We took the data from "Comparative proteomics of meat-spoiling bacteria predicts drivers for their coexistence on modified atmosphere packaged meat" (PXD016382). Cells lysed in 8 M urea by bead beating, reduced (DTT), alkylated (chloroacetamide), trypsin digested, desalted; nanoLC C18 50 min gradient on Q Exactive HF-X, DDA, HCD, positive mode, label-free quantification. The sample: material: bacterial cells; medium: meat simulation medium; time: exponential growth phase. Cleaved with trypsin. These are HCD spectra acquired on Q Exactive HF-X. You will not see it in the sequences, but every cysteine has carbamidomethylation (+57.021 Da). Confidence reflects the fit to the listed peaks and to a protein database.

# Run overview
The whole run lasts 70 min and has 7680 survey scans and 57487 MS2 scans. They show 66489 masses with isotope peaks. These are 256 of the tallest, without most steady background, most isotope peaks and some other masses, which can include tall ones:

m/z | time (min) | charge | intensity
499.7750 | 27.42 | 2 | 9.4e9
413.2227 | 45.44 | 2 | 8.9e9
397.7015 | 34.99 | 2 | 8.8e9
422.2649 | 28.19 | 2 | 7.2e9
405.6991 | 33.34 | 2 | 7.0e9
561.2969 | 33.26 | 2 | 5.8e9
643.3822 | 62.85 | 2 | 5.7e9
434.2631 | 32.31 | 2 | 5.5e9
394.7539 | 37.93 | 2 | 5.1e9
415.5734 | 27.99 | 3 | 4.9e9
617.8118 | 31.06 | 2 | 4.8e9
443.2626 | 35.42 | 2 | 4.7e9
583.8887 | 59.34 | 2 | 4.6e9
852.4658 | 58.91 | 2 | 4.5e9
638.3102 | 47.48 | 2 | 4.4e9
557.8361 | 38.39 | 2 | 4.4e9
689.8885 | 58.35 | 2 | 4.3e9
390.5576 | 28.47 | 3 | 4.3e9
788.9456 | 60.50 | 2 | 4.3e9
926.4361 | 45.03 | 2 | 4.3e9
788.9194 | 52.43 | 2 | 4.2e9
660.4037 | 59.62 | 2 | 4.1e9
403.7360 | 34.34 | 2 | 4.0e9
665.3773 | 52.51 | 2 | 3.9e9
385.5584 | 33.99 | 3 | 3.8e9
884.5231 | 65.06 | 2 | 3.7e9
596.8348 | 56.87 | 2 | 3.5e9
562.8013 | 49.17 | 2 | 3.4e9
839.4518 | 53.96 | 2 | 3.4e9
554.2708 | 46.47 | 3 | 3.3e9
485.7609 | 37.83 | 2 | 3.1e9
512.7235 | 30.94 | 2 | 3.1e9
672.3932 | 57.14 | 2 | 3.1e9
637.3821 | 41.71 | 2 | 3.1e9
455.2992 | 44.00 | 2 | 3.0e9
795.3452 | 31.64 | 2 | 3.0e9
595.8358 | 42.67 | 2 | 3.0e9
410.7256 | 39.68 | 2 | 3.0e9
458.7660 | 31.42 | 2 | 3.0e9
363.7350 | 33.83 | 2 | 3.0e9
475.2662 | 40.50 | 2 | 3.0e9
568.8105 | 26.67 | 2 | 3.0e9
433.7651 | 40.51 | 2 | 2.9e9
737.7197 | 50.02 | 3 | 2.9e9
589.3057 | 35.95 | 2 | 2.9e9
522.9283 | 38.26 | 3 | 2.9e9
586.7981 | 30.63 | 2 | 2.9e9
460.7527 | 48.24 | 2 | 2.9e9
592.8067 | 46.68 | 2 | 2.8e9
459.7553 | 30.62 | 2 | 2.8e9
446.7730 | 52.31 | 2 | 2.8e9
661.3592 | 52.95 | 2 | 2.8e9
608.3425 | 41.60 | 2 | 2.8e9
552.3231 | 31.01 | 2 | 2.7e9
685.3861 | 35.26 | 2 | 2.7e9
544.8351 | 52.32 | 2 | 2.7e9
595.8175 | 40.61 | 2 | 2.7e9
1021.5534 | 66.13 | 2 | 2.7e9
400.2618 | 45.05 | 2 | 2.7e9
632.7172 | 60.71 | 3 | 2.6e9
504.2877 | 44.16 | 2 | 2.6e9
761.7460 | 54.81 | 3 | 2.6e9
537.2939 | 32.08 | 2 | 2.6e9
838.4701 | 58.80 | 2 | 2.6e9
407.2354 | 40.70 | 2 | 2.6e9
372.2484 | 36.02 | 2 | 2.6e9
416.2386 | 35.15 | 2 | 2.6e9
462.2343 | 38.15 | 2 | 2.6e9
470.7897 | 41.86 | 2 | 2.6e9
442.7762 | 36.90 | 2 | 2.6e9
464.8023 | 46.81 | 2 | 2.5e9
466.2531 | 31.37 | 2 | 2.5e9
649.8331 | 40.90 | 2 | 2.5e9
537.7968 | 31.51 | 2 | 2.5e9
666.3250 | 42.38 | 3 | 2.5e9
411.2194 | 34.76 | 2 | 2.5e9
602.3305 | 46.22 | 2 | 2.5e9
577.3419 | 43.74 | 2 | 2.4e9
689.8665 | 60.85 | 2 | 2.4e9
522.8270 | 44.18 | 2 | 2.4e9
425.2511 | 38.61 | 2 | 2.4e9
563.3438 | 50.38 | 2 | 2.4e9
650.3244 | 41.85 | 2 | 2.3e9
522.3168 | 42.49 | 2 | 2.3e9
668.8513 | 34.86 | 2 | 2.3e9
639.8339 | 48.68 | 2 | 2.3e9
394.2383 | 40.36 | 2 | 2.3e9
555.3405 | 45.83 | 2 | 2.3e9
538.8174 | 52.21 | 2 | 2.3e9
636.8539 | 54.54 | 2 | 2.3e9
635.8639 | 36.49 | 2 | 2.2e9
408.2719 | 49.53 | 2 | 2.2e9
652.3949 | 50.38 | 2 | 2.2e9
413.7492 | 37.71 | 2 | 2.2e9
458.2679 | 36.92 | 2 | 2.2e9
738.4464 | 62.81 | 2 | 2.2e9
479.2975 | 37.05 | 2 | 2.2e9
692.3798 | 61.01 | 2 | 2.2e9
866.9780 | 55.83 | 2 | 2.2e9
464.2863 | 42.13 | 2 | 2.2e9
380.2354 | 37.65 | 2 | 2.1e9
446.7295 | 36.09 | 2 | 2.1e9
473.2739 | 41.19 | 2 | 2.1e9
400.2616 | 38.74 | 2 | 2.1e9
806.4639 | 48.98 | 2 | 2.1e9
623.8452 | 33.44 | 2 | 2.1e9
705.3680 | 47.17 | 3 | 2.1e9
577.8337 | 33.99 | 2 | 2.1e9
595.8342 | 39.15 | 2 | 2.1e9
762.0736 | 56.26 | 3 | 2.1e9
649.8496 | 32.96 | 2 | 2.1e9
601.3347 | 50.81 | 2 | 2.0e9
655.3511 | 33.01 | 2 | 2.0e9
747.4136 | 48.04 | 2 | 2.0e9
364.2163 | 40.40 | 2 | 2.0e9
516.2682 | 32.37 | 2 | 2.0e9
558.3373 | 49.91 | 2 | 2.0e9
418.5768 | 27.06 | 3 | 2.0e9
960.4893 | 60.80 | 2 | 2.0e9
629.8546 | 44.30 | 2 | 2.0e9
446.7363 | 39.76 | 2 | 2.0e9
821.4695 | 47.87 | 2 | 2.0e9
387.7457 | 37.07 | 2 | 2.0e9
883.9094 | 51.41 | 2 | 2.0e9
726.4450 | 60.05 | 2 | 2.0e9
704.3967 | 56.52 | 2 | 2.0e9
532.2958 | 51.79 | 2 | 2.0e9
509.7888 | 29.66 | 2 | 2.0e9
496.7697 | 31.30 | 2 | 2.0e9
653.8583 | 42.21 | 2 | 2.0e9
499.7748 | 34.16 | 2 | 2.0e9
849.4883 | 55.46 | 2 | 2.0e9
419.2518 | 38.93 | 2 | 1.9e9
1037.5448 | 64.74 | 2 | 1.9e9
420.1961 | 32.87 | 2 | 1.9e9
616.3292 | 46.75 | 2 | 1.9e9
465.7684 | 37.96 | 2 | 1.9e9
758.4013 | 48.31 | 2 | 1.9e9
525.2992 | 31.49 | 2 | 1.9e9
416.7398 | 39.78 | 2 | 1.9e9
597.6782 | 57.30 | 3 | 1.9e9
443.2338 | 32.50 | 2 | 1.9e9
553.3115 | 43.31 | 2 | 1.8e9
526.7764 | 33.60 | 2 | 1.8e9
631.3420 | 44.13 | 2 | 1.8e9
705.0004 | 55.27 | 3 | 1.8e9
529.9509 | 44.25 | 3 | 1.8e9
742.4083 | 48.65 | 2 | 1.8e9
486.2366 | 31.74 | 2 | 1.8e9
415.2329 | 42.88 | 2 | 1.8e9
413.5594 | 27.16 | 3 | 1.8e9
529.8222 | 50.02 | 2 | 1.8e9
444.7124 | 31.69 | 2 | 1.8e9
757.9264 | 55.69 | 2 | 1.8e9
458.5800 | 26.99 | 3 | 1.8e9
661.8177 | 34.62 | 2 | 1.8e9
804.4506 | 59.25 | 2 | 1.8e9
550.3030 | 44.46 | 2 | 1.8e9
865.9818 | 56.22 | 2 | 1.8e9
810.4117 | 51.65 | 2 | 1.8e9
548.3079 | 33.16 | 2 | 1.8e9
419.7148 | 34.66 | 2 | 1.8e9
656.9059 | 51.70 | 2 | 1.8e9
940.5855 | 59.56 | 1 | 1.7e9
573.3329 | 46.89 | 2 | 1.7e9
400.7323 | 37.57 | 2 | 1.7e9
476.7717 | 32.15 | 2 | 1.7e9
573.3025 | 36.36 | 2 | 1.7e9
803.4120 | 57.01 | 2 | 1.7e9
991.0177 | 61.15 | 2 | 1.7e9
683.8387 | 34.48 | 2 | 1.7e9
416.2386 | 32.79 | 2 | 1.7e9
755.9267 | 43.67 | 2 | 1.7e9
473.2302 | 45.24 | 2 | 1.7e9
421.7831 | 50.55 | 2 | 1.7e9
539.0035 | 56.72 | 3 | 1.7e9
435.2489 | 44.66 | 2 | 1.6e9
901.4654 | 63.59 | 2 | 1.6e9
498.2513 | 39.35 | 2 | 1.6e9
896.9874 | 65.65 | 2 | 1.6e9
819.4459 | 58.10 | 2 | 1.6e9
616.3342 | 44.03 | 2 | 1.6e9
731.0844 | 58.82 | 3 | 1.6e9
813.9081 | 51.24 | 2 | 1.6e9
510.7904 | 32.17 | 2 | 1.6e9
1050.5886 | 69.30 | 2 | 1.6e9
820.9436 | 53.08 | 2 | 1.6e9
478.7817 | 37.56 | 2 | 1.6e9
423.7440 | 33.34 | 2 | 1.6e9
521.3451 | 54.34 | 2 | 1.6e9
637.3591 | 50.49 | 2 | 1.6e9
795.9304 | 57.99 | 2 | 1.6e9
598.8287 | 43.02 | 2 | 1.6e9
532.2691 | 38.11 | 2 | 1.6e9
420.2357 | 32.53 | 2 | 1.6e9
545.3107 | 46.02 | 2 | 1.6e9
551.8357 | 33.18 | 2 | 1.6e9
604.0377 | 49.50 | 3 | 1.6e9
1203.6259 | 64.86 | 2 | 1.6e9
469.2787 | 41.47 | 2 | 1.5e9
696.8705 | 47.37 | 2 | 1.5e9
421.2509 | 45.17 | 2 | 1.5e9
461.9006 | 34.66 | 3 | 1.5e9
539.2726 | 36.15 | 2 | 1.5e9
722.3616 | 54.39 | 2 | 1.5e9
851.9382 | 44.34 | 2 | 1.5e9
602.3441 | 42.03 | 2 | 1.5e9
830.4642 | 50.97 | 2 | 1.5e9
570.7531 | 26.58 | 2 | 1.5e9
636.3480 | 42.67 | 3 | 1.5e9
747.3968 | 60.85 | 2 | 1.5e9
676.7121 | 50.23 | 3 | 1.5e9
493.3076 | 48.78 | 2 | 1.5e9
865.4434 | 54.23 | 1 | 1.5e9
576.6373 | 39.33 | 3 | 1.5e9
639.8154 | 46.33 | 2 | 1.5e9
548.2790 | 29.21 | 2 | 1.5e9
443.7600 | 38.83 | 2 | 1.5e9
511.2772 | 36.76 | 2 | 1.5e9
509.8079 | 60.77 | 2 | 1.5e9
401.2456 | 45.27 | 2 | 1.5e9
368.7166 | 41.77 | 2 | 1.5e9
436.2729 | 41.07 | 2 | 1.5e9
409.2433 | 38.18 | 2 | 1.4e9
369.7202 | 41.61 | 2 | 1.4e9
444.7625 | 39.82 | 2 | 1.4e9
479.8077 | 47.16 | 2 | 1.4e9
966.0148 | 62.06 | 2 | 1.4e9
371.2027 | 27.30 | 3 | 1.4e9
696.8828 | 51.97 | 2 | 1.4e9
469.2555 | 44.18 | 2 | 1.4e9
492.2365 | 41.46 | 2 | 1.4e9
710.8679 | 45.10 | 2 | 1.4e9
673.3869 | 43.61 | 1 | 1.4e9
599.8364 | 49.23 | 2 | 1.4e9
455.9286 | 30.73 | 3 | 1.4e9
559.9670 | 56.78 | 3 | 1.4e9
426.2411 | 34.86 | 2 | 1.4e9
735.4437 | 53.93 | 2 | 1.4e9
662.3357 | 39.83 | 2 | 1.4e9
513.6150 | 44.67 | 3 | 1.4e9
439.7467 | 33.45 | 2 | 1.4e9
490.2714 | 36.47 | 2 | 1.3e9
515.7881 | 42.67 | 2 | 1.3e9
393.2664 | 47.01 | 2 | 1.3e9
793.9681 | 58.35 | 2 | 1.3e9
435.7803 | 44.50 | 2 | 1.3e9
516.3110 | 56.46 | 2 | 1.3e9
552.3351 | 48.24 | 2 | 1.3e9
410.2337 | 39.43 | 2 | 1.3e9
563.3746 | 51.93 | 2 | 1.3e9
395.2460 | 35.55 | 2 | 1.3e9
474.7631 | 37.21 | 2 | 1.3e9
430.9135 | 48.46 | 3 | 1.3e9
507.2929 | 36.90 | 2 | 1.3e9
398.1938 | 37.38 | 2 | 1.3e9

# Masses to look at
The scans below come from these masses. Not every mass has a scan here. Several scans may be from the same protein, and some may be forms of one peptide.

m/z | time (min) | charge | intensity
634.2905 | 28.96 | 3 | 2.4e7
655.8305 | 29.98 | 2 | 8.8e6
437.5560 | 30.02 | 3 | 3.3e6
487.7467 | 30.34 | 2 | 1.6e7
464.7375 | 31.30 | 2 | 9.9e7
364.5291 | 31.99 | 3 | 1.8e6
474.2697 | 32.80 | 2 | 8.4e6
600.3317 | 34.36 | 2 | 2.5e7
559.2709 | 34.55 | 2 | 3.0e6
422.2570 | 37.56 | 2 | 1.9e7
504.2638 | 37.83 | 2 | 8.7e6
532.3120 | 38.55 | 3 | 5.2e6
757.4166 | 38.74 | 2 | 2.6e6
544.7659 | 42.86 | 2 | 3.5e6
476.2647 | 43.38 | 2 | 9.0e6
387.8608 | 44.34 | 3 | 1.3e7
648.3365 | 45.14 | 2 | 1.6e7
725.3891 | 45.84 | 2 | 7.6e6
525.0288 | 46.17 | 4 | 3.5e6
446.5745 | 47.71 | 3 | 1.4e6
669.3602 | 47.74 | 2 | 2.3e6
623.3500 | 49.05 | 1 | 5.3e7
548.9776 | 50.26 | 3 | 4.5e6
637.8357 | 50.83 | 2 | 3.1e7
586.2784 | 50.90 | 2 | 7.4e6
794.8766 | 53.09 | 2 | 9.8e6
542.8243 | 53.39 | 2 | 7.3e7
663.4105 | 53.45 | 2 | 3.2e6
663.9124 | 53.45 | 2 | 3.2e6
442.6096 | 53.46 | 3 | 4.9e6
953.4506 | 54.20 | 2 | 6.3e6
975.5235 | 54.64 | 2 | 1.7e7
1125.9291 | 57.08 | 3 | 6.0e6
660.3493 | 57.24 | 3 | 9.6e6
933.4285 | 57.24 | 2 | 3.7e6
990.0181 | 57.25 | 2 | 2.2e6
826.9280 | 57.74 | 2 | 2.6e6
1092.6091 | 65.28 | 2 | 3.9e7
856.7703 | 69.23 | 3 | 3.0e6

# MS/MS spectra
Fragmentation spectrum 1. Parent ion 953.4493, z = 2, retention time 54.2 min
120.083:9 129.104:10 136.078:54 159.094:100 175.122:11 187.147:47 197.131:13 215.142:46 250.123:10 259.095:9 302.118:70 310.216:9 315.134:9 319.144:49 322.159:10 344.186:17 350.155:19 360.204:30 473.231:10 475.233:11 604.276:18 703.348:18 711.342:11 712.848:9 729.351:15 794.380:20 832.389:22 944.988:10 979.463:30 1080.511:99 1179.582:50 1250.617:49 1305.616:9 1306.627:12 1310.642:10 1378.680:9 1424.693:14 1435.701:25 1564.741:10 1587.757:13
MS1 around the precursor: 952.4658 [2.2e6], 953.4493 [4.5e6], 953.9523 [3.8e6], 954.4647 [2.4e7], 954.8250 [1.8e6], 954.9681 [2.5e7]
Ion assignments:
120.08	Imm-F
136.08	Imm-Y
159.09	Imm-W
187.15	a(2)+
197.13	b(2)-H2O+
215.14	b(2)+
302.12	y(2)-NH3+
310.22	b(3)-H2O+
319.14	y(2)+
322.16	int(YW-CO)
350.16	int(YW)
712.85	b(12)++
794.38	b(13)++
1310.64	b(11)+
1424.69	b(12)+
1587.76	b(13)+
Peptide call: ITLGFKEDNYENYWN [good]
Protein: Putative oxidoreductase with thioredoxin domain (yusI, A0A1D2KKU5)

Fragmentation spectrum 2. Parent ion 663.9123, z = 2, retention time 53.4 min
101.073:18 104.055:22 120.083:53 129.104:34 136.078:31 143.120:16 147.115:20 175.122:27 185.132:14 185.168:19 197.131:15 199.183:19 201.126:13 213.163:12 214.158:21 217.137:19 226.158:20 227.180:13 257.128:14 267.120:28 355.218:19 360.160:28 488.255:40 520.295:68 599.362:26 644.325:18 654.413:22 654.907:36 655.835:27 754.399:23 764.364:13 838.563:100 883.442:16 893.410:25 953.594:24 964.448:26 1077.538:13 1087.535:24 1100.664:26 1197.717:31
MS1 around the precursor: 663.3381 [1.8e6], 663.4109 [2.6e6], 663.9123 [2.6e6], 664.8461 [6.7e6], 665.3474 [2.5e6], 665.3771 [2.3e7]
Ion assignments:
101.07	Imm-Q
120.08	Imm-F
175.12	y(1)+
226.16	b(2)+
355.22	b(3)-H2O+
360.16	int(PFD)
488.26	b(4)+
599.36	y(10)++
838.56	y(7)+
953.59	y(8)+
1100.66	y(9)+
1197.72	y(10)+
Peptide call: KPFDPQVLLLR isolated at M+1 [firm]
Protein: DNA-binding response regulator (BTBSAS_50119, A0A1D2KM62)

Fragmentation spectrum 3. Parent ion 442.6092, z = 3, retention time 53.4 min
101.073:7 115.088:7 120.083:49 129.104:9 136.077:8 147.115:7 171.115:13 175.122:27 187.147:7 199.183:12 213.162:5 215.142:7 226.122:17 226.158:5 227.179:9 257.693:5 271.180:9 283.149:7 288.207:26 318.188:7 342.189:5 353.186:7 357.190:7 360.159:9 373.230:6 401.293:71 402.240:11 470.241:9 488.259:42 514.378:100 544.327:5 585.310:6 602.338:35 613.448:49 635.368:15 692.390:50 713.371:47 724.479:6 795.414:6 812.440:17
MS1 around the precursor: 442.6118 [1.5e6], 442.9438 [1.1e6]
Ion assignments:
101.07	Imm-Q
120.08	Imm-F
175.12	y(1)+
199.18	int(LL-CO)
213.16	int(VL)
226.12	int(PQ)
226.16	b(2)+
227.18	int(LL)
257.69	y(4)++
271.18	y(2)-NH3+
288.21	y(2)+
357.19	b(6)++
360.16	int(PFD)
373.23	b(3)+
401.29	y(3)+
470.24	b(4)-H2O+
488.26	b(4)+
514.38	y(4)+
585.31	b(5)+
613.45	y(5)+
713.37	b(6)+
724.48	y(6)-NH3+
795.41	b(7)-NH3+
812.44	b(7)+
Peptide call: KPFDPQVLLLR [firm]
Protein: DNA-binding response regulator (BTBSAS_50119, A0A1D2KM62)

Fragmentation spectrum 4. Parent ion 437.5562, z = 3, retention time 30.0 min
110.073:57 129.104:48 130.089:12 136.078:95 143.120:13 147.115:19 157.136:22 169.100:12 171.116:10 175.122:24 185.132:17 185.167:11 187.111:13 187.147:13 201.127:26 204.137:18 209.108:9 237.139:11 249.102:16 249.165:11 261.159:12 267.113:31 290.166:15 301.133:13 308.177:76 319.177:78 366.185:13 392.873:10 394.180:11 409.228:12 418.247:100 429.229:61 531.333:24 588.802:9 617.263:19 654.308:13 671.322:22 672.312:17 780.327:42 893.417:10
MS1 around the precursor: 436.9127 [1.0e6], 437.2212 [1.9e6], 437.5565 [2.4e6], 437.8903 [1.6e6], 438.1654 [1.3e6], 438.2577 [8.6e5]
Ion assignments:
136.08	Imm-Y
175.12	y(1)+
319.18	y(3)+
418.25	y(4)+
531.33	y(5)+
617.26	b(6)+
780.33	b(7)+
893.42	b(8)+
Peptide call: KSNDDGYIVGSR [good]
Protein: DNA polymerase III PolC-type (polC, A0A1D2JQL0)

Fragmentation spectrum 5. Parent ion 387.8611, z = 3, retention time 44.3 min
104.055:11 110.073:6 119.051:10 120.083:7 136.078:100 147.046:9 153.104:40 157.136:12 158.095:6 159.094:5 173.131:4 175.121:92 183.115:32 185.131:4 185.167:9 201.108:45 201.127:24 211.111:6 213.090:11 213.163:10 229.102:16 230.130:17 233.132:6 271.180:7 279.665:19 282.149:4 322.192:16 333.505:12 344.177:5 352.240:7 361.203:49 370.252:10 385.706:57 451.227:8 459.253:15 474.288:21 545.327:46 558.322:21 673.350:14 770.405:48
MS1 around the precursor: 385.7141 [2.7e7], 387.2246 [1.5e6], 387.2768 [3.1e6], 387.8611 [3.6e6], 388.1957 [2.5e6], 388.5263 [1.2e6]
Ion assignments:
104.06	Imm-M
110.07	Imm-H
120.08	Imm-F
136.08	Imm-Y
158.10	y(1)-NH3+
175.12	y(1)+
201.11	int(PM-CO)
213.09	int(PD)
229.10	int(PM)
230.13	y(3)++
233.13	a(2)+
279.67	y(4)++
322.19	y(2)+
333.51	y(8)+++
385.71	y(6)++
451.23	y(7)++
459.25	y(3)+
558.32	y(4)+
673.35	y(5)+
770.41	y(6)+
Peptide call: YPMPDVHFR [firm]
Protein: DNA polymerase III PolC-type (polC, A0A1D2JQL0)

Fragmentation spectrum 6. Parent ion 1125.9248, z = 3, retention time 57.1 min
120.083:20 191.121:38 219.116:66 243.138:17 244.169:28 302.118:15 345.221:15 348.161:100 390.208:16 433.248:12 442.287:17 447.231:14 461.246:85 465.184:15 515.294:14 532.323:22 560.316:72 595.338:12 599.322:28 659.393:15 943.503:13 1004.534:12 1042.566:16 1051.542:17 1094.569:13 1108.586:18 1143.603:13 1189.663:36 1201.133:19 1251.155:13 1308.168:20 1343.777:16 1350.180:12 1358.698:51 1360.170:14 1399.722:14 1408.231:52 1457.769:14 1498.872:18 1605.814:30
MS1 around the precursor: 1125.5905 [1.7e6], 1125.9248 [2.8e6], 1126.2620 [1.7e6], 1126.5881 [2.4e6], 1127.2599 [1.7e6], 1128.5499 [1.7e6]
Ion assignments:
120.08	Imm-F
191.12	a(2)+
219.12	b(2)+
243.14	int(EL)
244.17	y(2)+
345.22	y(3)+
348.16	b(3)+
390.21	int(FEL)
433.25	a(4)+
461.25	b(4)+
532.32	a(5)+
560.32	b(5)+
595.34	y(10)++
1051.54	y(18)++
1143.60	y(20)++
1189.66	y(10)+
1251.16	y(22)++
1308.17	y(23)++
1350.18	y(24)-NH3++
1358.70	y(24)++
1399.72	y(25)-NH3++
1408.23	y(25)++
1457.77	y(26)++
1498.87	y(13)+
1605.81	b(29)-H2O++
Peptide call: AFELVVTNTNAIADQCEPIVPVKDELYTPK isolated at M+1 [good]
Protein: DNA polymerase III PolC-type (polC, A0A1D2JQL0)

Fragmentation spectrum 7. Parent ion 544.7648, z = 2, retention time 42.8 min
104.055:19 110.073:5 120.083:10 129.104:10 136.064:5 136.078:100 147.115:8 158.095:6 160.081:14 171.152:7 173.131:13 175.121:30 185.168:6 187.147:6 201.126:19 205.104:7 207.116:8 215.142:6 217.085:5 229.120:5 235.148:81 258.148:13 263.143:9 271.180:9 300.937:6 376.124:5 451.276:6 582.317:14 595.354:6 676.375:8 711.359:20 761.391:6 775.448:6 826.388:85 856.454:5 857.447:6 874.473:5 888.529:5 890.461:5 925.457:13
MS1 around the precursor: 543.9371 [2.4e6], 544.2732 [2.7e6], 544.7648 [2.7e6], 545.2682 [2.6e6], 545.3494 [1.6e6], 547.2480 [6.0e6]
Ion assignments:
104.06	Imm-M
136.08	Imm-Y
158.10	y(1)-NH3+
175.12	y(1)+
235.15	a(2)+
263.14	b(2)+
376.12	int(DEM)
451.28	y(3)+
582.32	y(4)+
711.36	y(5)+
826.39	y(6)+
925.46	y(7)+
Peptide call: YVDEMLYR [firm]
Protein: Putative ribose operon repressor (BTBSAS_100083, A0A2X0QCY1)

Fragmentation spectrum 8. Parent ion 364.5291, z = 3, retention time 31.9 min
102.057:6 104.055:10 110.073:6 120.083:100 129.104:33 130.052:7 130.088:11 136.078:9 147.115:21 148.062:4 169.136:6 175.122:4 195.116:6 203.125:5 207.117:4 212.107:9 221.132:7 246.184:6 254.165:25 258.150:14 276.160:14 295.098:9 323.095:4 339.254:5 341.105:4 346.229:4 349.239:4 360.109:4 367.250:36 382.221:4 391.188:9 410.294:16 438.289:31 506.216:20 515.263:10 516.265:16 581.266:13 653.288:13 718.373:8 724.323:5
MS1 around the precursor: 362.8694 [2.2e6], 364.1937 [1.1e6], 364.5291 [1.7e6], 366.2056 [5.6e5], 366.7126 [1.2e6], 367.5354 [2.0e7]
Ion assignments:
102.06	Imm-E
120.08	Imm-F
129.10	y(1)-H2O+
130.09	y(1)-NH3+
147.12	y(1)+
175.12	b(3)-H2O++
254.17	b(2)+
258.15	y(2)-H2O+
276.16	y(2)+
339.25	a(3)+
349.24	b(3)-H2O+
360.11	int(DDE)
367.25	b(3)+
391.19	y(3)+
410.29	a(4)+
438.29	b(4)+
506.22	y(4)+
653.29	y(5)+
724.32	y(6)+
Peptide call: RPLAFDDEK isolated at M+1 [firm]
Protein: Putative oxidoreductase with thioredoxin domain (yusI, A0A1D2KKU5)

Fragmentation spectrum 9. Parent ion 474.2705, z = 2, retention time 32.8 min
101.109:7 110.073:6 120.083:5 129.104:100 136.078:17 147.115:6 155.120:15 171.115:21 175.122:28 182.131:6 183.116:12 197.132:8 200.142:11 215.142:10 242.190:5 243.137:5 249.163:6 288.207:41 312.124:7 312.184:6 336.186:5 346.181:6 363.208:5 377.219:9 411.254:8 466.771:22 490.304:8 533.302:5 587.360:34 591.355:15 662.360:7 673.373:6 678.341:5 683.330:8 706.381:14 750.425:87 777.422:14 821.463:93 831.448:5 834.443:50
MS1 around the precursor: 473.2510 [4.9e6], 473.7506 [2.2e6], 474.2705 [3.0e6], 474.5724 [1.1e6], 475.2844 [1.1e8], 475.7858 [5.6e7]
Ion assignments:
171.12	b(2)+
175.12	y(1)+
377.22	y(3)+
490.30	y(4)+
591.36	y(5)+
706.38	y(6)+
777.42	y(7)+
834.44	y(8)+
Peptide call: IGADTITTR [firm]
Protein: DNA-binding response regulator (BTBSAS_50119, A0A1D2KM62)

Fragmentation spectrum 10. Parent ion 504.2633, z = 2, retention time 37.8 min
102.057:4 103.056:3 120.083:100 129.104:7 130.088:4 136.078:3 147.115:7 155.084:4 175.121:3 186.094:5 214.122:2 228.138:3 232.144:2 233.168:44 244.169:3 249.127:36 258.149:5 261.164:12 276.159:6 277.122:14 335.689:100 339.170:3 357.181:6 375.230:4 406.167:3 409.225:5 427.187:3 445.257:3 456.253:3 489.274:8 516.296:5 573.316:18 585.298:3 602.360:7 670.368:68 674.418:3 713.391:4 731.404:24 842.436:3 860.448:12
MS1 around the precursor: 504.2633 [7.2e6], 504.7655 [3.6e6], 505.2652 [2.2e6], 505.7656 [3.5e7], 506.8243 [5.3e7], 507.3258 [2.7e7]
Ion assignments:
102.06	Imm-E
120.08	Imm-F
129.10	y(1)-H2O+
130.09	y(1)-NH3+
147.12	y(1)+
214.12	int(NV)
228.14	int(IN)
249.13	a(2)+
258.15	y(2)-H2O+
276.16	y(2)+
277.12	b(2)+
339.17	int(EIN-H2O)
357.18	int(EIN)
375.23	y(3)+
406.17	b(3)+
456.25	int(EINV)
489.27	y(4)+
602.36	y(5)+
713.39	y(6)-H2O+
731.40	y(6)+
842.44	y(7)-H2O+
860.45	y(7)+
Peptide call: FEEINVEK [firm]
Protein: oligo-1,6-glucosidase (CNY62_01070, A0A1D2LUD0)

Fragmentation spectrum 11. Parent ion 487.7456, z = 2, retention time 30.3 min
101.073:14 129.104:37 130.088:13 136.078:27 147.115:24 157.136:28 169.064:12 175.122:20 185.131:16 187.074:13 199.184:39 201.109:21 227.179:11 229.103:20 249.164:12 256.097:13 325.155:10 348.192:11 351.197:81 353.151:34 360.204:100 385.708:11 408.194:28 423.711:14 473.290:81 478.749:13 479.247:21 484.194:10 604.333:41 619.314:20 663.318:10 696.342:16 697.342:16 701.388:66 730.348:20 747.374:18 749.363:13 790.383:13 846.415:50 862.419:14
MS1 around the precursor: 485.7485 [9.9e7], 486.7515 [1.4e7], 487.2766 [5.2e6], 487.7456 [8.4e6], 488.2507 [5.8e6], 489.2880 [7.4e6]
Ion assignments:
101.07	Imm-Q
169.06	b(2)-H2O+
175.12	y(1)+
187.07	b(2)+
201.11	int(PM-CO)
229.10	int(PM)
256.10	b(3)-H2O+
351.20	y(6)++
353.15	b(4)-H2O+
360.20	y(3)+
385.71	y(7)-H2O++
473.29	y(4)+
484.19	b(5)-H2O+
604.33	y(5)+
701.39	y(6)+
Peptide call: EGSPMIGQR [firm]
Protein: DNA polymerase III PolC-type (polC, A0A1D2JQL0)

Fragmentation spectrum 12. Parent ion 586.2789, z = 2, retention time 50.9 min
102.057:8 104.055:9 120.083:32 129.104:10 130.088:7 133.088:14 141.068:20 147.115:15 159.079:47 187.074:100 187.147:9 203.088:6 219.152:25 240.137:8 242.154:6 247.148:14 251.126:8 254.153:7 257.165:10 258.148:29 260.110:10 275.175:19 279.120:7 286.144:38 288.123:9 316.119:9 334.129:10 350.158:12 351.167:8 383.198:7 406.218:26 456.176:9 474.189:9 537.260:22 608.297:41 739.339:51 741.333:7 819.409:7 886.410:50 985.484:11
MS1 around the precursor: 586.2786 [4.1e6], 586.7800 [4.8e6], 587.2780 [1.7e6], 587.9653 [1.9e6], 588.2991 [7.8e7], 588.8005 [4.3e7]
Ion assignments:
102.06	Imm-E
104.06	Imm-M
120.08	Imm-F
129.10	y(1)-H2O+
130.09	y(1)-NH3+
147.12	y(1)+
159.08	a(2)+
187.07	b(2)+
203.09	int(MA)
219.15	int(VF-CO)
247.15	int(VF)
251.13	int(FM-CO)
257.17	y(2)-H2O+
258.15	a(3)+
260.11	int(MQ)
275.18	y(2)+
279.12	int(FM)
286.14	b(3)+
334.13	int(MAM)
350.16	int(FMA)
406.22	y(3)+
537.26	y(4)+
608.30	y(5)+
739.34	y(6)+
886.41	y(7)+
985.48	y(8)+
Peptide call: GEVFMAMMQK [firm]
Protein: DNA polymerase III PolC-type (polC, A0A1D2JQL0)

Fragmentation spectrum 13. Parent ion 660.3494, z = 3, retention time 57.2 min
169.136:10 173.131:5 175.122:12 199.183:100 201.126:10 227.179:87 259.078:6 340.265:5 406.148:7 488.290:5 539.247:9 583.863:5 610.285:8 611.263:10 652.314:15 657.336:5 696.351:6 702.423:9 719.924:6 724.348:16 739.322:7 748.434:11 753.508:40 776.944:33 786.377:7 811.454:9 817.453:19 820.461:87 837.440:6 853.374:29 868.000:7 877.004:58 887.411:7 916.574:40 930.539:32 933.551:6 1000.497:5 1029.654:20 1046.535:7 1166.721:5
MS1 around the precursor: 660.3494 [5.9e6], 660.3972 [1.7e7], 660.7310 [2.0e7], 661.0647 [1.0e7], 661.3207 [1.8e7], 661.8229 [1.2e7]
Ion assignments:
175.12	y(1)+
488.29	y(4)+
539.25	b(5)+
610.29	b(6)+
702.42	y(6)+
817.45	y(7)+
853.37	b(8)+
930.54	y(8)+
Peptide call: HNMGVAENPVLDTLELAR [firm]
Protein: DNA polymerase III PolC-type (polC, A0A1D2JQL0)

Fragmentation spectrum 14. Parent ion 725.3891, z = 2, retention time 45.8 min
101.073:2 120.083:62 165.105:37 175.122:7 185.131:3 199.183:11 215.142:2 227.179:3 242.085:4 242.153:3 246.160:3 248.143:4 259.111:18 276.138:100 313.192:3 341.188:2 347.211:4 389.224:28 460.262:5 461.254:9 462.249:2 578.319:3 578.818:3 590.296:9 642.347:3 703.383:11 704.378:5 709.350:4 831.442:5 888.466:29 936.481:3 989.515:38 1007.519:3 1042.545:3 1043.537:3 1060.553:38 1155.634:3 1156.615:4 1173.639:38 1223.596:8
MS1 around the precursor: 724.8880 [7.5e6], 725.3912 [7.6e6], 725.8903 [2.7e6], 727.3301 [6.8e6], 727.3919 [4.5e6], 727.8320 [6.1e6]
Ion assignments:
120.08	Imm-F
175.12	y(1)+
199.18	a(2)+
227.18	b(2)+
709.35	y(5)+
936.48	y(7)+
989.52	y(8)-H2O+
1007.52	y(8)+
1223.60	y(10)+
Peptide call: LISEANLSYFHR [fair]
Protein: DNA polymerase III PolC-type (polC, A0A1D2JQL0), if the peptide is right

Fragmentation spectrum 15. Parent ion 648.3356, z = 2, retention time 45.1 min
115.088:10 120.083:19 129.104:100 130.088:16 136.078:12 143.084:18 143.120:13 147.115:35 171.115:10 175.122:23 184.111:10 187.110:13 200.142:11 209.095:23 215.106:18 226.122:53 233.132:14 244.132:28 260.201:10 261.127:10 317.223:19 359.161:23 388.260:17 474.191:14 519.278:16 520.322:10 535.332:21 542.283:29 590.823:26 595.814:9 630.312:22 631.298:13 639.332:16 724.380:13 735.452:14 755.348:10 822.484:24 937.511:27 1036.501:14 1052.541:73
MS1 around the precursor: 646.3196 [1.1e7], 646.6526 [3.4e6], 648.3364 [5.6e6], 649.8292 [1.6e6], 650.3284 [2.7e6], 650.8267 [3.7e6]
Ion assignments:
120.08	Imm-F
129.10	y(1)-H2O+
130.09	y(1)-NH3+
143.12	int(GI-CO)
147.12	y(1)+
171.12	int(GI)
226.12	b(2)-H2O+
244.13	b(2)+
260.20	y(2)+
317.22	y(3)+
359.16	b(3)+
388.26	y(4)+
474.19	b(4)+
535.33	y(5)+
590.82	y(11)++
639.33	precursor-H2O++
735.45	y(7)+
822.48	y(8)+
937.51	y(9)+
1052.54	y(10)+
Peptide call: DKDDSSIFAGIK [firm]
Protein: DNA polymerase III PolC-type (polC, A0A1D2JQL0)

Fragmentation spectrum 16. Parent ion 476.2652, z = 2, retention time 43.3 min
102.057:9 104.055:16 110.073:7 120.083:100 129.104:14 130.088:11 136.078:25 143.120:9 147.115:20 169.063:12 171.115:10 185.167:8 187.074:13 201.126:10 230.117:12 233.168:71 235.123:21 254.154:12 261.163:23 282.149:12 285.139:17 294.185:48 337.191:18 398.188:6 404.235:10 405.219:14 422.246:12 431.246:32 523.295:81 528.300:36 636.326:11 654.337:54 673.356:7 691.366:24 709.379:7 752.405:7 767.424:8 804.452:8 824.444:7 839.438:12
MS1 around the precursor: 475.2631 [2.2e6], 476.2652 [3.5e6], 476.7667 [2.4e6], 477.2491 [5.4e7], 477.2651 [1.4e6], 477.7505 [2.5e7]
Ion assignments:
110.07	Imm-H
120.08	Imm-F
129.10	y(1)-H2O+
130.09	y(1)-NH3+
136.08	Imm-Y
147.12	y(1)+
233.17	a(2)+
235.12	int(PH)
261.16	b(2)+
285.14	int(HF)
294.19	y(2)+
398.19	int(YPH)
431.25	y(3)+
528.30	y(4)+
691.37	y(5)+
804.45	y(6)+
Peptide call: FLYPHFK [firm]
Protein: DNA polymerase III PolC-type (polC, A0A1D2JQL0)
Apparently also in the isolation window: EGLMTQFK, 2+, precursor 477.25. Ions: b(2)+ 187.07, y(3)+ 422.25, y(4)+ 523.30, y(5)+ 654.34, y(6)+ 767.42, y(7)+ 824.44

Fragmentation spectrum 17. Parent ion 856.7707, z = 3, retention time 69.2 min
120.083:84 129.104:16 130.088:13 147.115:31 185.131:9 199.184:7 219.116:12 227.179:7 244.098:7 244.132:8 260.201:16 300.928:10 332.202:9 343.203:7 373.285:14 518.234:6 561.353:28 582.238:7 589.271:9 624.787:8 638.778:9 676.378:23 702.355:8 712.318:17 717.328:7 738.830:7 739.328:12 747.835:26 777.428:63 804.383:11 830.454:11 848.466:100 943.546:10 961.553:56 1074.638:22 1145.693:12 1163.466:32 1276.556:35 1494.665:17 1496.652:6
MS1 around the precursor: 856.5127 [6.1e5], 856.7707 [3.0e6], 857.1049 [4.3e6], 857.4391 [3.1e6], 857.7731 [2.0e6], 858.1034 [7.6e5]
Ion assignments:
120.08	Imm-F
129.10	y(1)-H2O+
130.09	y(1)-NH3+
147.12	y(1)+
185.13	int(AL)
199.18	int(LL-CO)
219.12	int(FA)
227.18	int(LL)
244.10	int(DQ)
244.13	b(2)+
260.20	y(2)+
332.20	int(IFA)
343.20	b(3)+
373.29	y(3)+
561.35	y(5)+
582.24	b(10)++
638.78	b(11)++
676.38	y(6)+
712.32	b(12)++
717.33	b(6)+
738.83	b(13)-H2O++
739.33	b(13)-NH3++
747.84	b(13)++
777.43	y(7)+
804.38	b(14)++
830.45	y(8)-H2O+
848.47	y(8)+
943.55	y(9)-H2O+
961.55	y(9)+
1074.64	y(10)+
1163.47	b(10)+
1276.56	b(11)+
1494.67	b(13)+
Peptide call: DKVDQMTDDDIFALLATDGMLIK [firm]
Protein: Putative oxidoreductase with thioredoxin domain (yusI, A0A1D2KKU5)

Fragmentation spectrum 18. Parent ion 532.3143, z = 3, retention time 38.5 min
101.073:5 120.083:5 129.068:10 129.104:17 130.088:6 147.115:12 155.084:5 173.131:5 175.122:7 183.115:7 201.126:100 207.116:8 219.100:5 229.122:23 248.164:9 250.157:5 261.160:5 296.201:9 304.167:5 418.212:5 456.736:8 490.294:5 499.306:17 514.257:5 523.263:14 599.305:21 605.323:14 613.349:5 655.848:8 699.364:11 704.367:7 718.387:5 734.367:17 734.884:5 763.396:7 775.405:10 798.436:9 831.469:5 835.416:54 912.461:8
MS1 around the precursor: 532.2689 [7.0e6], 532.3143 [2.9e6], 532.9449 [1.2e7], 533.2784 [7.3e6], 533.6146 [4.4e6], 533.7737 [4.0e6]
Ion assignments:
101.07	Imm-Q
175.12	y(1)+
250.16	y(4)++
499.31	y(4)+
613.35	y(5)+
798.44	y(8)+
Peptide call: KILINSQGGANPLNR [good]
Protein: DNA polymerase III PolC-type (polC, A0A1D2JQL0)
Apparently also in the isolation window: DLTEDELTK, 2+, precursor 532.27. Ions: y(1)+ 147.12, b(2)+ 229.12, y(2)+ 248.16, y(4)+ 490.29, y(5)+ 605.32, y(6)+ 734.37, y(7)+ 835.42

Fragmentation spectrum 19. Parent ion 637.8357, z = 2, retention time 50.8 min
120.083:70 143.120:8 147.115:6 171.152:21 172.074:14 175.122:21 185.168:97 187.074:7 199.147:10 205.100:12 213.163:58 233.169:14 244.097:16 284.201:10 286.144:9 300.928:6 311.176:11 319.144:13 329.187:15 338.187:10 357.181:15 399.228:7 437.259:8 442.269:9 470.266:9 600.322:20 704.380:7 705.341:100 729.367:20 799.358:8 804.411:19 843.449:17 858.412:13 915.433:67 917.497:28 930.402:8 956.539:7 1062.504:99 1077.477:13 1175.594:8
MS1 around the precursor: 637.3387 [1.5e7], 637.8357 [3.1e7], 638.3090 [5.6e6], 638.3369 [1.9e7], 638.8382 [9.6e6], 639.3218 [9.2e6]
Ion assignments:
120.08	Imm-F
175.12	y(1)+
185.17	a(2)+
187.07	int(GE)
205.10	int(FG)
213.16	b(2)+
338.19	y(2)+
437.26	y(3)+
600.32	y(4)+
729.37	y(5)+
858.41	y(6)+
915.43	y(7)+
1062.50	y(8)+
1175.59	y(9)+
Peptide call: VLFGEEYVYR [firm]
Protein: DNA polymerase III PolC-type (polC, A0A1D2JQL0)

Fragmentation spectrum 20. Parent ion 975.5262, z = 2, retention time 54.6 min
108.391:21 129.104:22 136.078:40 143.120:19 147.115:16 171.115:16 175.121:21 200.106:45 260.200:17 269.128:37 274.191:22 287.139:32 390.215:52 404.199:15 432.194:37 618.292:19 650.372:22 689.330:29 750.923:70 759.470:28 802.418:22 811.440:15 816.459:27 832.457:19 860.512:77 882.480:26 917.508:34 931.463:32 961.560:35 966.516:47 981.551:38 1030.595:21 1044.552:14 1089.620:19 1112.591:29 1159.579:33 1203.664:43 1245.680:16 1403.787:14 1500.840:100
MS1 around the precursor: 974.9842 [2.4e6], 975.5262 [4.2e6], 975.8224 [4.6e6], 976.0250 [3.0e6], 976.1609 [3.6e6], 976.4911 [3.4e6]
Ion assignments:
136.08	Imm-Y
175.12	y(1)+
200.11	b(2)+
269.13	b(3)-H2O+
287.14	b(3)+
390.22	y(4)+
432.19	b(4)-H2O+
650.37	y(6)+
750.92	y(14)++
832.46	y(15)++
860.51	y(8)+
961.56	y(9)+
966.52	precursor-H2O++
1089.62	y(10)+
1203.66	y(11)+
1403.79	y(13)+
1500.84	y(14)+
Peptide call: QASYPSLNQTPIFISAGR [firm]
Protein: Carboxylesterase (yodD, A0A1D2KER2)

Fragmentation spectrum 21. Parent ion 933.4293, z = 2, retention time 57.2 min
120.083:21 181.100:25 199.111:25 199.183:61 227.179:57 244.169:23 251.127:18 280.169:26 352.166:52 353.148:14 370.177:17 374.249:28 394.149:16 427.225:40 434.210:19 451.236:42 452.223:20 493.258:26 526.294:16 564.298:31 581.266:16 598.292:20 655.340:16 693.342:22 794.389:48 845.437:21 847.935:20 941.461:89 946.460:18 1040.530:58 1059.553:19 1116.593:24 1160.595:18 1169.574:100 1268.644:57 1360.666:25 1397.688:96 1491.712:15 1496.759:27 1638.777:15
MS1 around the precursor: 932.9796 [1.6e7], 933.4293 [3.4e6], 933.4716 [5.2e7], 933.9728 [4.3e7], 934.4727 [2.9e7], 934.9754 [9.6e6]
Ion assignments:
946.46	y(8)+
1160.60	y(10)+
Peptide call: ANEEMMTLDAIVDEER [tentative]
Protein: DNA polymerase III PolC-type (polC, A0A1D2JQL0), if the peptide is right

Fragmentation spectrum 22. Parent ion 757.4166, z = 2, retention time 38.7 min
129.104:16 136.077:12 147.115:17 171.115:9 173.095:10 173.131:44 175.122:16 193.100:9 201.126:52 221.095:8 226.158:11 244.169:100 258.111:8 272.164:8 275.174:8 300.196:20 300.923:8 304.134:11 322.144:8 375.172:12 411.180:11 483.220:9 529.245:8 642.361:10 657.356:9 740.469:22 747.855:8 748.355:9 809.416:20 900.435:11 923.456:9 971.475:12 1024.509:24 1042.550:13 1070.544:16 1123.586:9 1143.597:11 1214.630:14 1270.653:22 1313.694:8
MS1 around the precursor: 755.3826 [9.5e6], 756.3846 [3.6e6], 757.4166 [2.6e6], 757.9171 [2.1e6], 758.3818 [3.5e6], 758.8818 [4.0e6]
Ion assignments:
129.10	y(1)-H2O+
136.08	Imm-Y
147.12	y(1)+
171.12	int(VA)
173.10	int(AT)
173.13	a(2)+
201.13	b(2)+
226.16	y(2)-H2O+
244.17	y(2)+
272.16	int(VAT)
300.20	b(3)+
529.25	int(HYLD)
657.36	y(12)++
1042.55	b(10)+
1143.60	y(10)+
1214.63	y(11)+
1270.65	b(12)+
1313.69	y(12)+
Peptide call: TVVATGNVHYLDPK [good]
Protein: DNA polymerase III PolC-type (polC, A0A1D2JQL0)

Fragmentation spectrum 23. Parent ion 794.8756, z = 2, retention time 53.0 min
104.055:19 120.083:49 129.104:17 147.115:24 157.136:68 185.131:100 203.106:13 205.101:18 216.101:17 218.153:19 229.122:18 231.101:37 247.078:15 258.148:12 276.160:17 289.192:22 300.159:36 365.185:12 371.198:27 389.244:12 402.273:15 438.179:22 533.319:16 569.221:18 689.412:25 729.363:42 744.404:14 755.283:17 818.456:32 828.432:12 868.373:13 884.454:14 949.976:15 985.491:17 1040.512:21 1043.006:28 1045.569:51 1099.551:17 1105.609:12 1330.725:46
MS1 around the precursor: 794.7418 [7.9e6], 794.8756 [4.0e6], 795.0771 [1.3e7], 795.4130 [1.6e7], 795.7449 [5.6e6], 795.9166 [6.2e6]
Ion assignments:
104.06	Imm-M
120.08	Imm-F
129.10	y(1)-H2O+
147.12	y(1)+
205.10	b(2)+
258.15	y(2)-H2O+
276.16	y(2)+
389.24	y(3)+
1040.51	y(8)+
Peptide call: FGTNEDMYELIEK [good]
Protein: oligo-1,6-glucosidase (CNY62_01070, A0A1D2LUD0)

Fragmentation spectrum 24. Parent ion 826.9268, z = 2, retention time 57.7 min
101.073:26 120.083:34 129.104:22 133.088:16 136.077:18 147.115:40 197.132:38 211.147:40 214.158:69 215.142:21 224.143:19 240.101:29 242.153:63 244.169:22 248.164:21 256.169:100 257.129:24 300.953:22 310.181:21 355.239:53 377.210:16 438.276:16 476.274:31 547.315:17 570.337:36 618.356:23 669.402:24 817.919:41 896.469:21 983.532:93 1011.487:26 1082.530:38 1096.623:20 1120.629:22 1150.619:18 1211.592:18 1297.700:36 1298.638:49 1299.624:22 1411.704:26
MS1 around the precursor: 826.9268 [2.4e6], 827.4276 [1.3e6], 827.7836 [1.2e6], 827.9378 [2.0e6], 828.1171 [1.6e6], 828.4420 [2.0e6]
Ion assignments:
101.07	a(1)+
120.08	Imm-F
129.10	y(1)-H2O+
147.12	y(1)+
214.16	a(2)+
224.14	b(2)-H2O+
242.15	b(2)+
248.16	y(2)+
355.24	b(3)+
377.21	y(3)+
476.27	y(4)+
547.32	y(5)+
618.36	y(6)+
817.92	precursor-H2O++
896.47	y(8)+
1011.49	y(9)+
1082.53	y(10)+
1211.59	y(11)+
1411.70	y(13)+
Peptide call: QLLSEADFMAAVETK [firm]
Protein: oligo-1,6-glucosidase (CNY62_01070, A0A1D2LUD0)

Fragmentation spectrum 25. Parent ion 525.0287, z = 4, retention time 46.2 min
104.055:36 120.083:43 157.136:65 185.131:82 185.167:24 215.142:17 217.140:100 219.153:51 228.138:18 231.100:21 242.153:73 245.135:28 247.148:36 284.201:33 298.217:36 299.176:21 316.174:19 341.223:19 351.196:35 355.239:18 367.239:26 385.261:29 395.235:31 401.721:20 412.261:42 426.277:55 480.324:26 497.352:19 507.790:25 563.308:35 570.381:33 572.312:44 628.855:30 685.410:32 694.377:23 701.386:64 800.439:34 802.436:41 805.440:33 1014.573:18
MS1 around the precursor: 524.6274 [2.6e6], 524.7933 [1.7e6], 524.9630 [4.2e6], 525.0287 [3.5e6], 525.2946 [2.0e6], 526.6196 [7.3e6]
Ion assignments:
120.08	Imm-F
185.17	a(2)+
563.31	y(5)+
Peptide call: VLTEALGNSFDHIHSSELK [tentative]
Protein: DNA polymerase III PolC-type (polC, A0A1D2JQL0), if the peptide is right

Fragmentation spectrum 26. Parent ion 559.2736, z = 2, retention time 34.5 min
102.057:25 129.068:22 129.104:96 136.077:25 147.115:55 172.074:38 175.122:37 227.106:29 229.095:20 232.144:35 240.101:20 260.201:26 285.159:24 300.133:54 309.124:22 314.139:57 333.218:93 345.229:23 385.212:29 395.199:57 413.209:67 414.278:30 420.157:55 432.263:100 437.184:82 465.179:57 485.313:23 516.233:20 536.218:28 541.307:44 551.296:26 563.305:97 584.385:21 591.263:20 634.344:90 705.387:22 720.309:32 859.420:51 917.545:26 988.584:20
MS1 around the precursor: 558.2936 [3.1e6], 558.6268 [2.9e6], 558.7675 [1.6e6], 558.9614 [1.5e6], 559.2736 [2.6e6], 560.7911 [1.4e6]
Ion assignments:
102.06	Imm-E
172.07	b(2)+
175.12	y(1)+
285.16	b(3)+
591.26	y(5)+
720.31	y(6)+
Peptide call: GNILEN[Deamidated]GM[Oxidation]PR [tentative]
Protein: Carboxylesterase (yodD, A0A1D2KER2), if the peptide is right

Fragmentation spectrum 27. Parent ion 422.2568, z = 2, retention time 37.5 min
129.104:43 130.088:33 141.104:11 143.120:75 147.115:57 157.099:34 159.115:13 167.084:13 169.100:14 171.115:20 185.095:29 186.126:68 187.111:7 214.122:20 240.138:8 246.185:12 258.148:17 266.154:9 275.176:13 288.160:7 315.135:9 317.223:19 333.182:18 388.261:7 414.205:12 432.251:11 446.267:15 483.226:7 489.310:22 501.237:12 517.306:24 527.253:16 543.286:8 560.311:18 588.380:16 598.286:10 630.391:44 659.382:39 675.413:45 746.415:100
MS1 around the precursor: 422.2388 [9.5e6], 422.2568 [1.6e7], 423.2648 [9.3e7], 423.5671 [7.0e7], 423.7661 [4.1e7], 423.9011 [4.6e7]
Ion assignments:
129.10	y(1)-H2O+
130.09	y(1)-NH3+
147.12	y(1)+
186.13	a(2)+
214.12	b(2)+
258.15	y(2)-H2O+
333.18	y(3)+
446.27	y(4)+
517.31	y(5)+
630.39	y(6)+
Peptide call: NVIALGEK [firm]
Protein: DNA polymerase III PolC-type (polC, A0A1D2JQL0)

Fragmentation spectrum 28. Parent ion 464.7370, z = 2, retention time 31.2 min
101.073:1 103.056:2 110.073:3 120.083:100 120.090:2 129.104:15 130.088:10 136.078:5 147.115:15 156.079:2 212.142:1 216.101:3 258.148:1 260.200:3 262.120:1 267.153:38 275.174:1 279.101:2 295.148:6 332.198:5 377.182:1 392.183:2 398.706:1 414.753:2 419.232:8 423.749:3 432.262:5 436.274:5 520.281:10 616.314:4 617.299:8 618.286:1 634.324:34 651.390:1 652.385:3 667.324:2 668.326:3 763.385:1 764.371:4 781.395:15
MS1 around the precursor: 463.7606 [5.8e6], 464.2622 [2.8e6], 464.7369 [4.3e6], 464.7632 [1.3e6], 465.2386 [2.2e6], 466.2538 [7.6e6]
Ion assignments:
101.07	Imm-Q
120.08	Imm-F
129.10	y(1)-H2O+
130.09	y(1)-NH3+
147.12	y(1)+
216.10	int(NT)
258.15	y(2)-NH3+
267.15	a(2)+
275.17	y(2)+
295.15	b(2)+
332.20	y(3)+
419.23	y(4)+
520.28	y(5)+
616.31	y(6)-H2O+
617.30	y(6)-NH3+
634.32	y(6)+
763.39	y(7)-H2O+
764.37	y(7)-NH3+
781.40	y(7)+
Peptide call: FFNTSGQK [firm]
Protein: Putative oxidoreductase with thioredoxin domain (yusI, A0A1D2KKU5)

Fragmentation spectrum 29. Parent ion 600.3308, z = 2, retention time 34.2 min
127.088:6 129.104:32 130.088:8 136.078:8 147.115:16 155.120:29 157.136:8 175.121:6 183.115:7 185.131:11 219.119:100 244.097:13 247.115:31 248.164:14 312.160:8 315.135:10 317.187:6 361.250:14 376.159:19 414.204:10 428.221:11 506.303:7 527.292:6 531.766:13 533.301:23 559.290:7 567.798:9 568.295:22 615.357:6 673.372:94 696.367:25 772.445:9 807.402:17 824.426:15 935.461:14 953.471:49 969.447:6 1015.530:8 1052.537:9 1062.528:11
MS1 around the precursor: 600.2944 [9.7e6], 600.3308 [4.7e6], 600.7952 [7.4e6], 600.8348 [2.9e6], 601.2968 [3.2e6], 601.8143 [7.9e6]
Ion assignments:
157.14	a(2)+
175.12	y(1)+
185.13	b(2)+
315.14	int(ADQ)
414.20	int(ADQV)
428.22	b(4)+
527.29	b(5)+
559.29	y(5)-NH3+
673.37	y(6)+
772.45	y(7)+
1015.53	y(9)+
Peptide call: IADQVPSVSQR [good]
Protein: DNA polymerase III PolC-type (polC, A0A1D2JQL0)
Apparently also in the isolation window: M[Oxidation]VEQYGDLTK, 2+, precursor 600.29. Ions: y(1)+ 147.12, b(2)+ 247.12, y(2)+ 248.16, y(3)+ 361.25, b(3)+ 376.16, y(5)+ 533.30, y(6)+ 696.37, y(7)+ 824.43, y(8)+ 953.47, y(9)+ 1052.54

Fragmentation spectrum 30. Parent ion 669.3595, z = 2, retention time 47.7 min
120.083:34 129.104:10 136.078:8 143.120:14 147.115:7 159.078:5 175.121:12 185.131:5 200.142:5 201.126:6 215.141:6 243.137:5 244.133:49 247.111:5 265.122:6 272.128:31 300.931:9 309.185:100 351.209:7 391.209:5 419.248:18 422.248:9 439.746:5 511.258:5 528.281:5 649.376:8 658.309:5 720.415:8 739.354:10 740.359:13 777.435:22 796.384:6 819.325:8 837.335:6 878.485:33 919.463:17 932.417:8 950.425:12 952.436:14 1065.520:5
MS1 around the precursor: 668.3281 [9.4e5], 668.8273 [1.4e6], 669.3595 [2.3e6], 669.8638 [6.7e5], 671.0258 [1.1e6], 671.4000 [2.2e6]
Ion assignments:
136.08	Imm-Y
175.12	y(1)+
419.25	y(3)+
511.26	b(4)-NH3+
528.28	b(4)+
919.46	b(7)+
Peptide call: LREEIYDLMR [good]
Protein: oligo-1,6-glucosidase (CNY62_01070, A0A1D2LUD0)

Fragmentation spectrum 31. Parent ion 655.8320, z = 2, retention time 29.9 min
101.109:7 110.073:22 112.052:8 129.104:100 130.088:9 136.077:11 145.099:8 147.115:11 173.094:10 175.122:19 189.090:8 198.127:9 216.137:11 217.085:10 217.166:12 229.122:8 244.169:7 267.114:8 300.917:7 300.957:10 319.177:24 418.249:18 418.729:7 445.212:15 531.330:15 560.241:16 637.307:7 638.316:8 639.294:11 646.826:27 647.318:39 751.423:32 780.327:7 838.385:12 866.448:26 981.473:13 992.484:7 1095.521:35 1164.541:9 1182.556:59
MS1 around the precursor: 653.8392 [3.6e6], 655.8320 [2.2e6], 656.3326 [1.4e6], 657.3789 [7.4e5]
Same neutral mass as scan 4, in a different charge state and at about the same time. The peaks in common include that scan's b(7)+, y(1)+, y(3)+, y(4)+ and y(5)+.
Ion assignments:
101.11	a(1)+
136.08	Imm-Y
175.12	y(1)+
198.13	b(2)-H2O+
216.14	b(2)+
319.18	y(3)+
418.25	y(4)+
445.21	b(4)+
531.33	y(5)+
560.24	b(5)+
646.83	precursor-H2O++
647.32	precursor-NH3++
751.42	y(7)+
780.33	b(7)+
866.45	y(8)+
981.47	y(9)+
992.48	b(9)+
1095.52	y(10)+
1164.54	y(11)-H2O+
1182.56	y(11)+
Peptide call: KSNDDGYIVGSR [firm]
Protein: DNA polymerase III PolC-type (polC, A0A1D2JQL0)

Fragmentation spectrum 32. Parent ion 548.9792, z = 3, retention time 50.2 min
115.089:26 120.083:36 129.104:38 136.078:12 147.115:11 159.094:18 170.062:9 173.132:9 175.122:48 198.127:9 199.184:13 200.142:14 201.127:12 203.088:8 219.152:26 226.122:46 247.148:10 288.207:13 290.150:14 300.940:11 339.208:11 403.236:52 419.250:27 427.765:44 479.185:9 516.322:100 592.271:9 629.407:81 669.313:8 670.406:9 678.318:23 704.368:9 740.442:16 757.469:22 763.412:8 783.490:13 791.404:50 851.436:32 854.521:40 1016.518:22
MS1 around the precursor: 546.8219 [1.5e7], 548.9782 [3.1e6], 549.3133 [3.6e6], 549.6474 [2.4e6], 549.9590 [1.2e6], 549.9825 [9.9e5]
Ion assignments:
136.08	Imm-Y
175.12	y(1)+
198.13	int(PQ-CO)
200.14	b(2)+
226.12	int(PQ)
290.15	y(2)+
339.21	int(LPQ)
403.24	y(3)+
419.25	y(7)-NH3++
427.77	y(7)++
479.19	int(YGEE)
516.32	y(4)+
629.41	y(5)+
678.32	b(6)+
740.44	y(6)-NH3+
757.47	y(6)+
763.41	a(7)+
791.40	b(7)+
854.52	y(7)+
1016.52	b(9)+
Peptide call: AKYGEELPQIIIDR [firm]
Protein: DNA polymerase III PolC-type (polC, A0A1D2JQL0)

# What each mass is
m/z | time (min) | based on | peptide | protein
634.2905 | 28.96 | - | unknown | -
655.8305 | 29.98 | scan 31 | KSNDDGYIVGSR | polC
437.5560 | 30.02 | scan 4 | KSNDDGYIVGSR | polC
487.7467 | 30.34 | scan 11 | EGSPMIGQR | polC
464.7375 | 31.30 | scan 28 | FFNTSGQK | yusI
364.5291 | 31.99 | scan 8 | RPLAFDDEK isolated at M+1 | yusI
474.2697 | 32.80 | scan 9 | IGADTITTR | DNA-binding response regulator (A0A1D2KM62)
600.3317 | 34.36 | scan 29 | IADQVPSVSQR | polC
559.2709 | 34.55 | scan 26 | GNILEN[Deamidated]GM[Oxidation]PR (uncertain) | yodD, if the peptide is right
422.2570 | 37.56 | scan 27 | NVIALGEK | polC
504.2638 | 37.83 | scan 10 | FEEINVEK | oligo-1,6-glucosidase (A0A1D2LUD0)
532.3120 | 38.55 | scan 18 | KILINSQGGANPLNR | polC
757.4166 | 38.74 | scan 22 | TVVATGNVHYLDPK | polC
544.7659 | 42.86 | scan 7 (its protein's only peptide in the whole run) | YVDEMLYR | Putative ribose operon repressor (A0A2X0QCY1) (rests on one peptide)
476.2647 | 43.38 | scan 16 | FLYPHFK | polC
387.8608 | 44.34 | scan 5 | YPMPDVHFR | polC
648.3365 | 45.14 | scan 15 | DKDDSSIFAGIK | polC
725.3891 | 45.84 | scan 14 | LISEANLSYFHR (uncertain) | polC, if the peptide is right
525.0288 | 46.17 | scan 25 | VLTEALGNSFDHIHSSELK (uncertain) | polC, if the peptide is right
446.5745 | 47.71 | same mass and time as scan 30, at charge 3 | LREEIYDLMR | oligo-1,6-glucosidase (A0A1D2LUD0)
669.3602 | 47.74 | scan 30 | LREEIYDLMR | oligo-1,6-glucosidase (A0A1D2LUD0)
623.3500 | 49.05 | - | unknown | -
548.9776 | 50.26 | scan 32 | AKYGEELPQIIIDR | polC
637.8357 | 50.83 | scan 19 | VLFGEEYVYR | polC
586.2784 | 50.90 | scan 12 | GEVFMAMMQK | polC
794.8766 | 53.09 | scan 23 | FGTNEDMYELIEK | oligo-1,6-glucosidase (A0A1D2LUD0)
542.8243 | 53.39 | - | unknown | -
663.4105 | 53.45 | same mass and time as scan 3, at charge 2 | KPFDPQVLLLR | DNA-binding response regulator (A0A1D2KM62)
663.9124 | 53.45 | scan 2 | KPFDPQVLLLR isolated at M+1 | DNA-binding response regulator (A0A1D2KM62)
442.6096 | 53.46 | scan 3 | KPFDPQVLLLR | DNA-binding response regulator (A0A1D2KM62)
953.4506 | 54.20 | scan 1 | ITLGFKEDNYENYWN | yusI
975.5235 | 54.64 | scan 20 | QASYPSLNQTPIFISAGR | yodD
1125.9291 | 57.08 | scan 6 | AFELVVTNTNAIADQCEPIVPVKDELYTPK isolated at M+1 | polC
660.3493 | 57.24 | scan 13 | HNMGVAENPVLDTLELAR | polC
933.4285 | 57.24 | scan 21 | ANEEMMTLDAIVDEER (uncertain) | polC, if the peptide is right
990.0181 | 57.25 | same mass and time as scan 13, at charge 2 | HNMGVAENPVLDTLELAR | polC
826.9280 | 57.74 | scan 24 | QLLSEADFMAAVETK | oligo-1,6-glucosidase (A0A1D2LUD0)
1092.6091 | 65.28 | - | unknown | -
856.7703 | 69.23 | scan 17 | DKVDQMTDDDIFALLATDGMLIK | yusI

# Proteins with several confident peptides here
- Scans 1, 8, 17 and 28: 4 peptides of Putative oxidoreductase with thioredoxin domain (yusI, A0A1D2KKU5). These scans cover residues 56-63 and 71-117 of its 117 residues.
- Scans 2, 3 and 9: 2 peptides of DNA-binding response regulator (BTBSAS_50119, A0A1D2KM62). These scans cover residues 100-110 and 195-203 of its 212 residues.
- Scans 4, 5, 6, 11, 12, 13, 15, 16, 18, 19, 22, 27, 29, 31 and 32: 14 peptides of DNA polymerase III PolC-type (polC, A0A1D2JQL0). These scans cover residues 107-126, 282-293, 523-547, 668-677, 721-728, 732-745, 751-774, 791-820, 838-851, 877-888 and 987-996 of its 1439 residues. Scans 14, 21 and 25 may belong here too.
- Scans 10, 23, 24 and 30: 4 peptides of oligo-1,6-glucosidase (CNY62_01070, A0A1D2LUD0). These scans cover residues 73-85, 176-185, 399-413 and 445-452 of its 558 residues.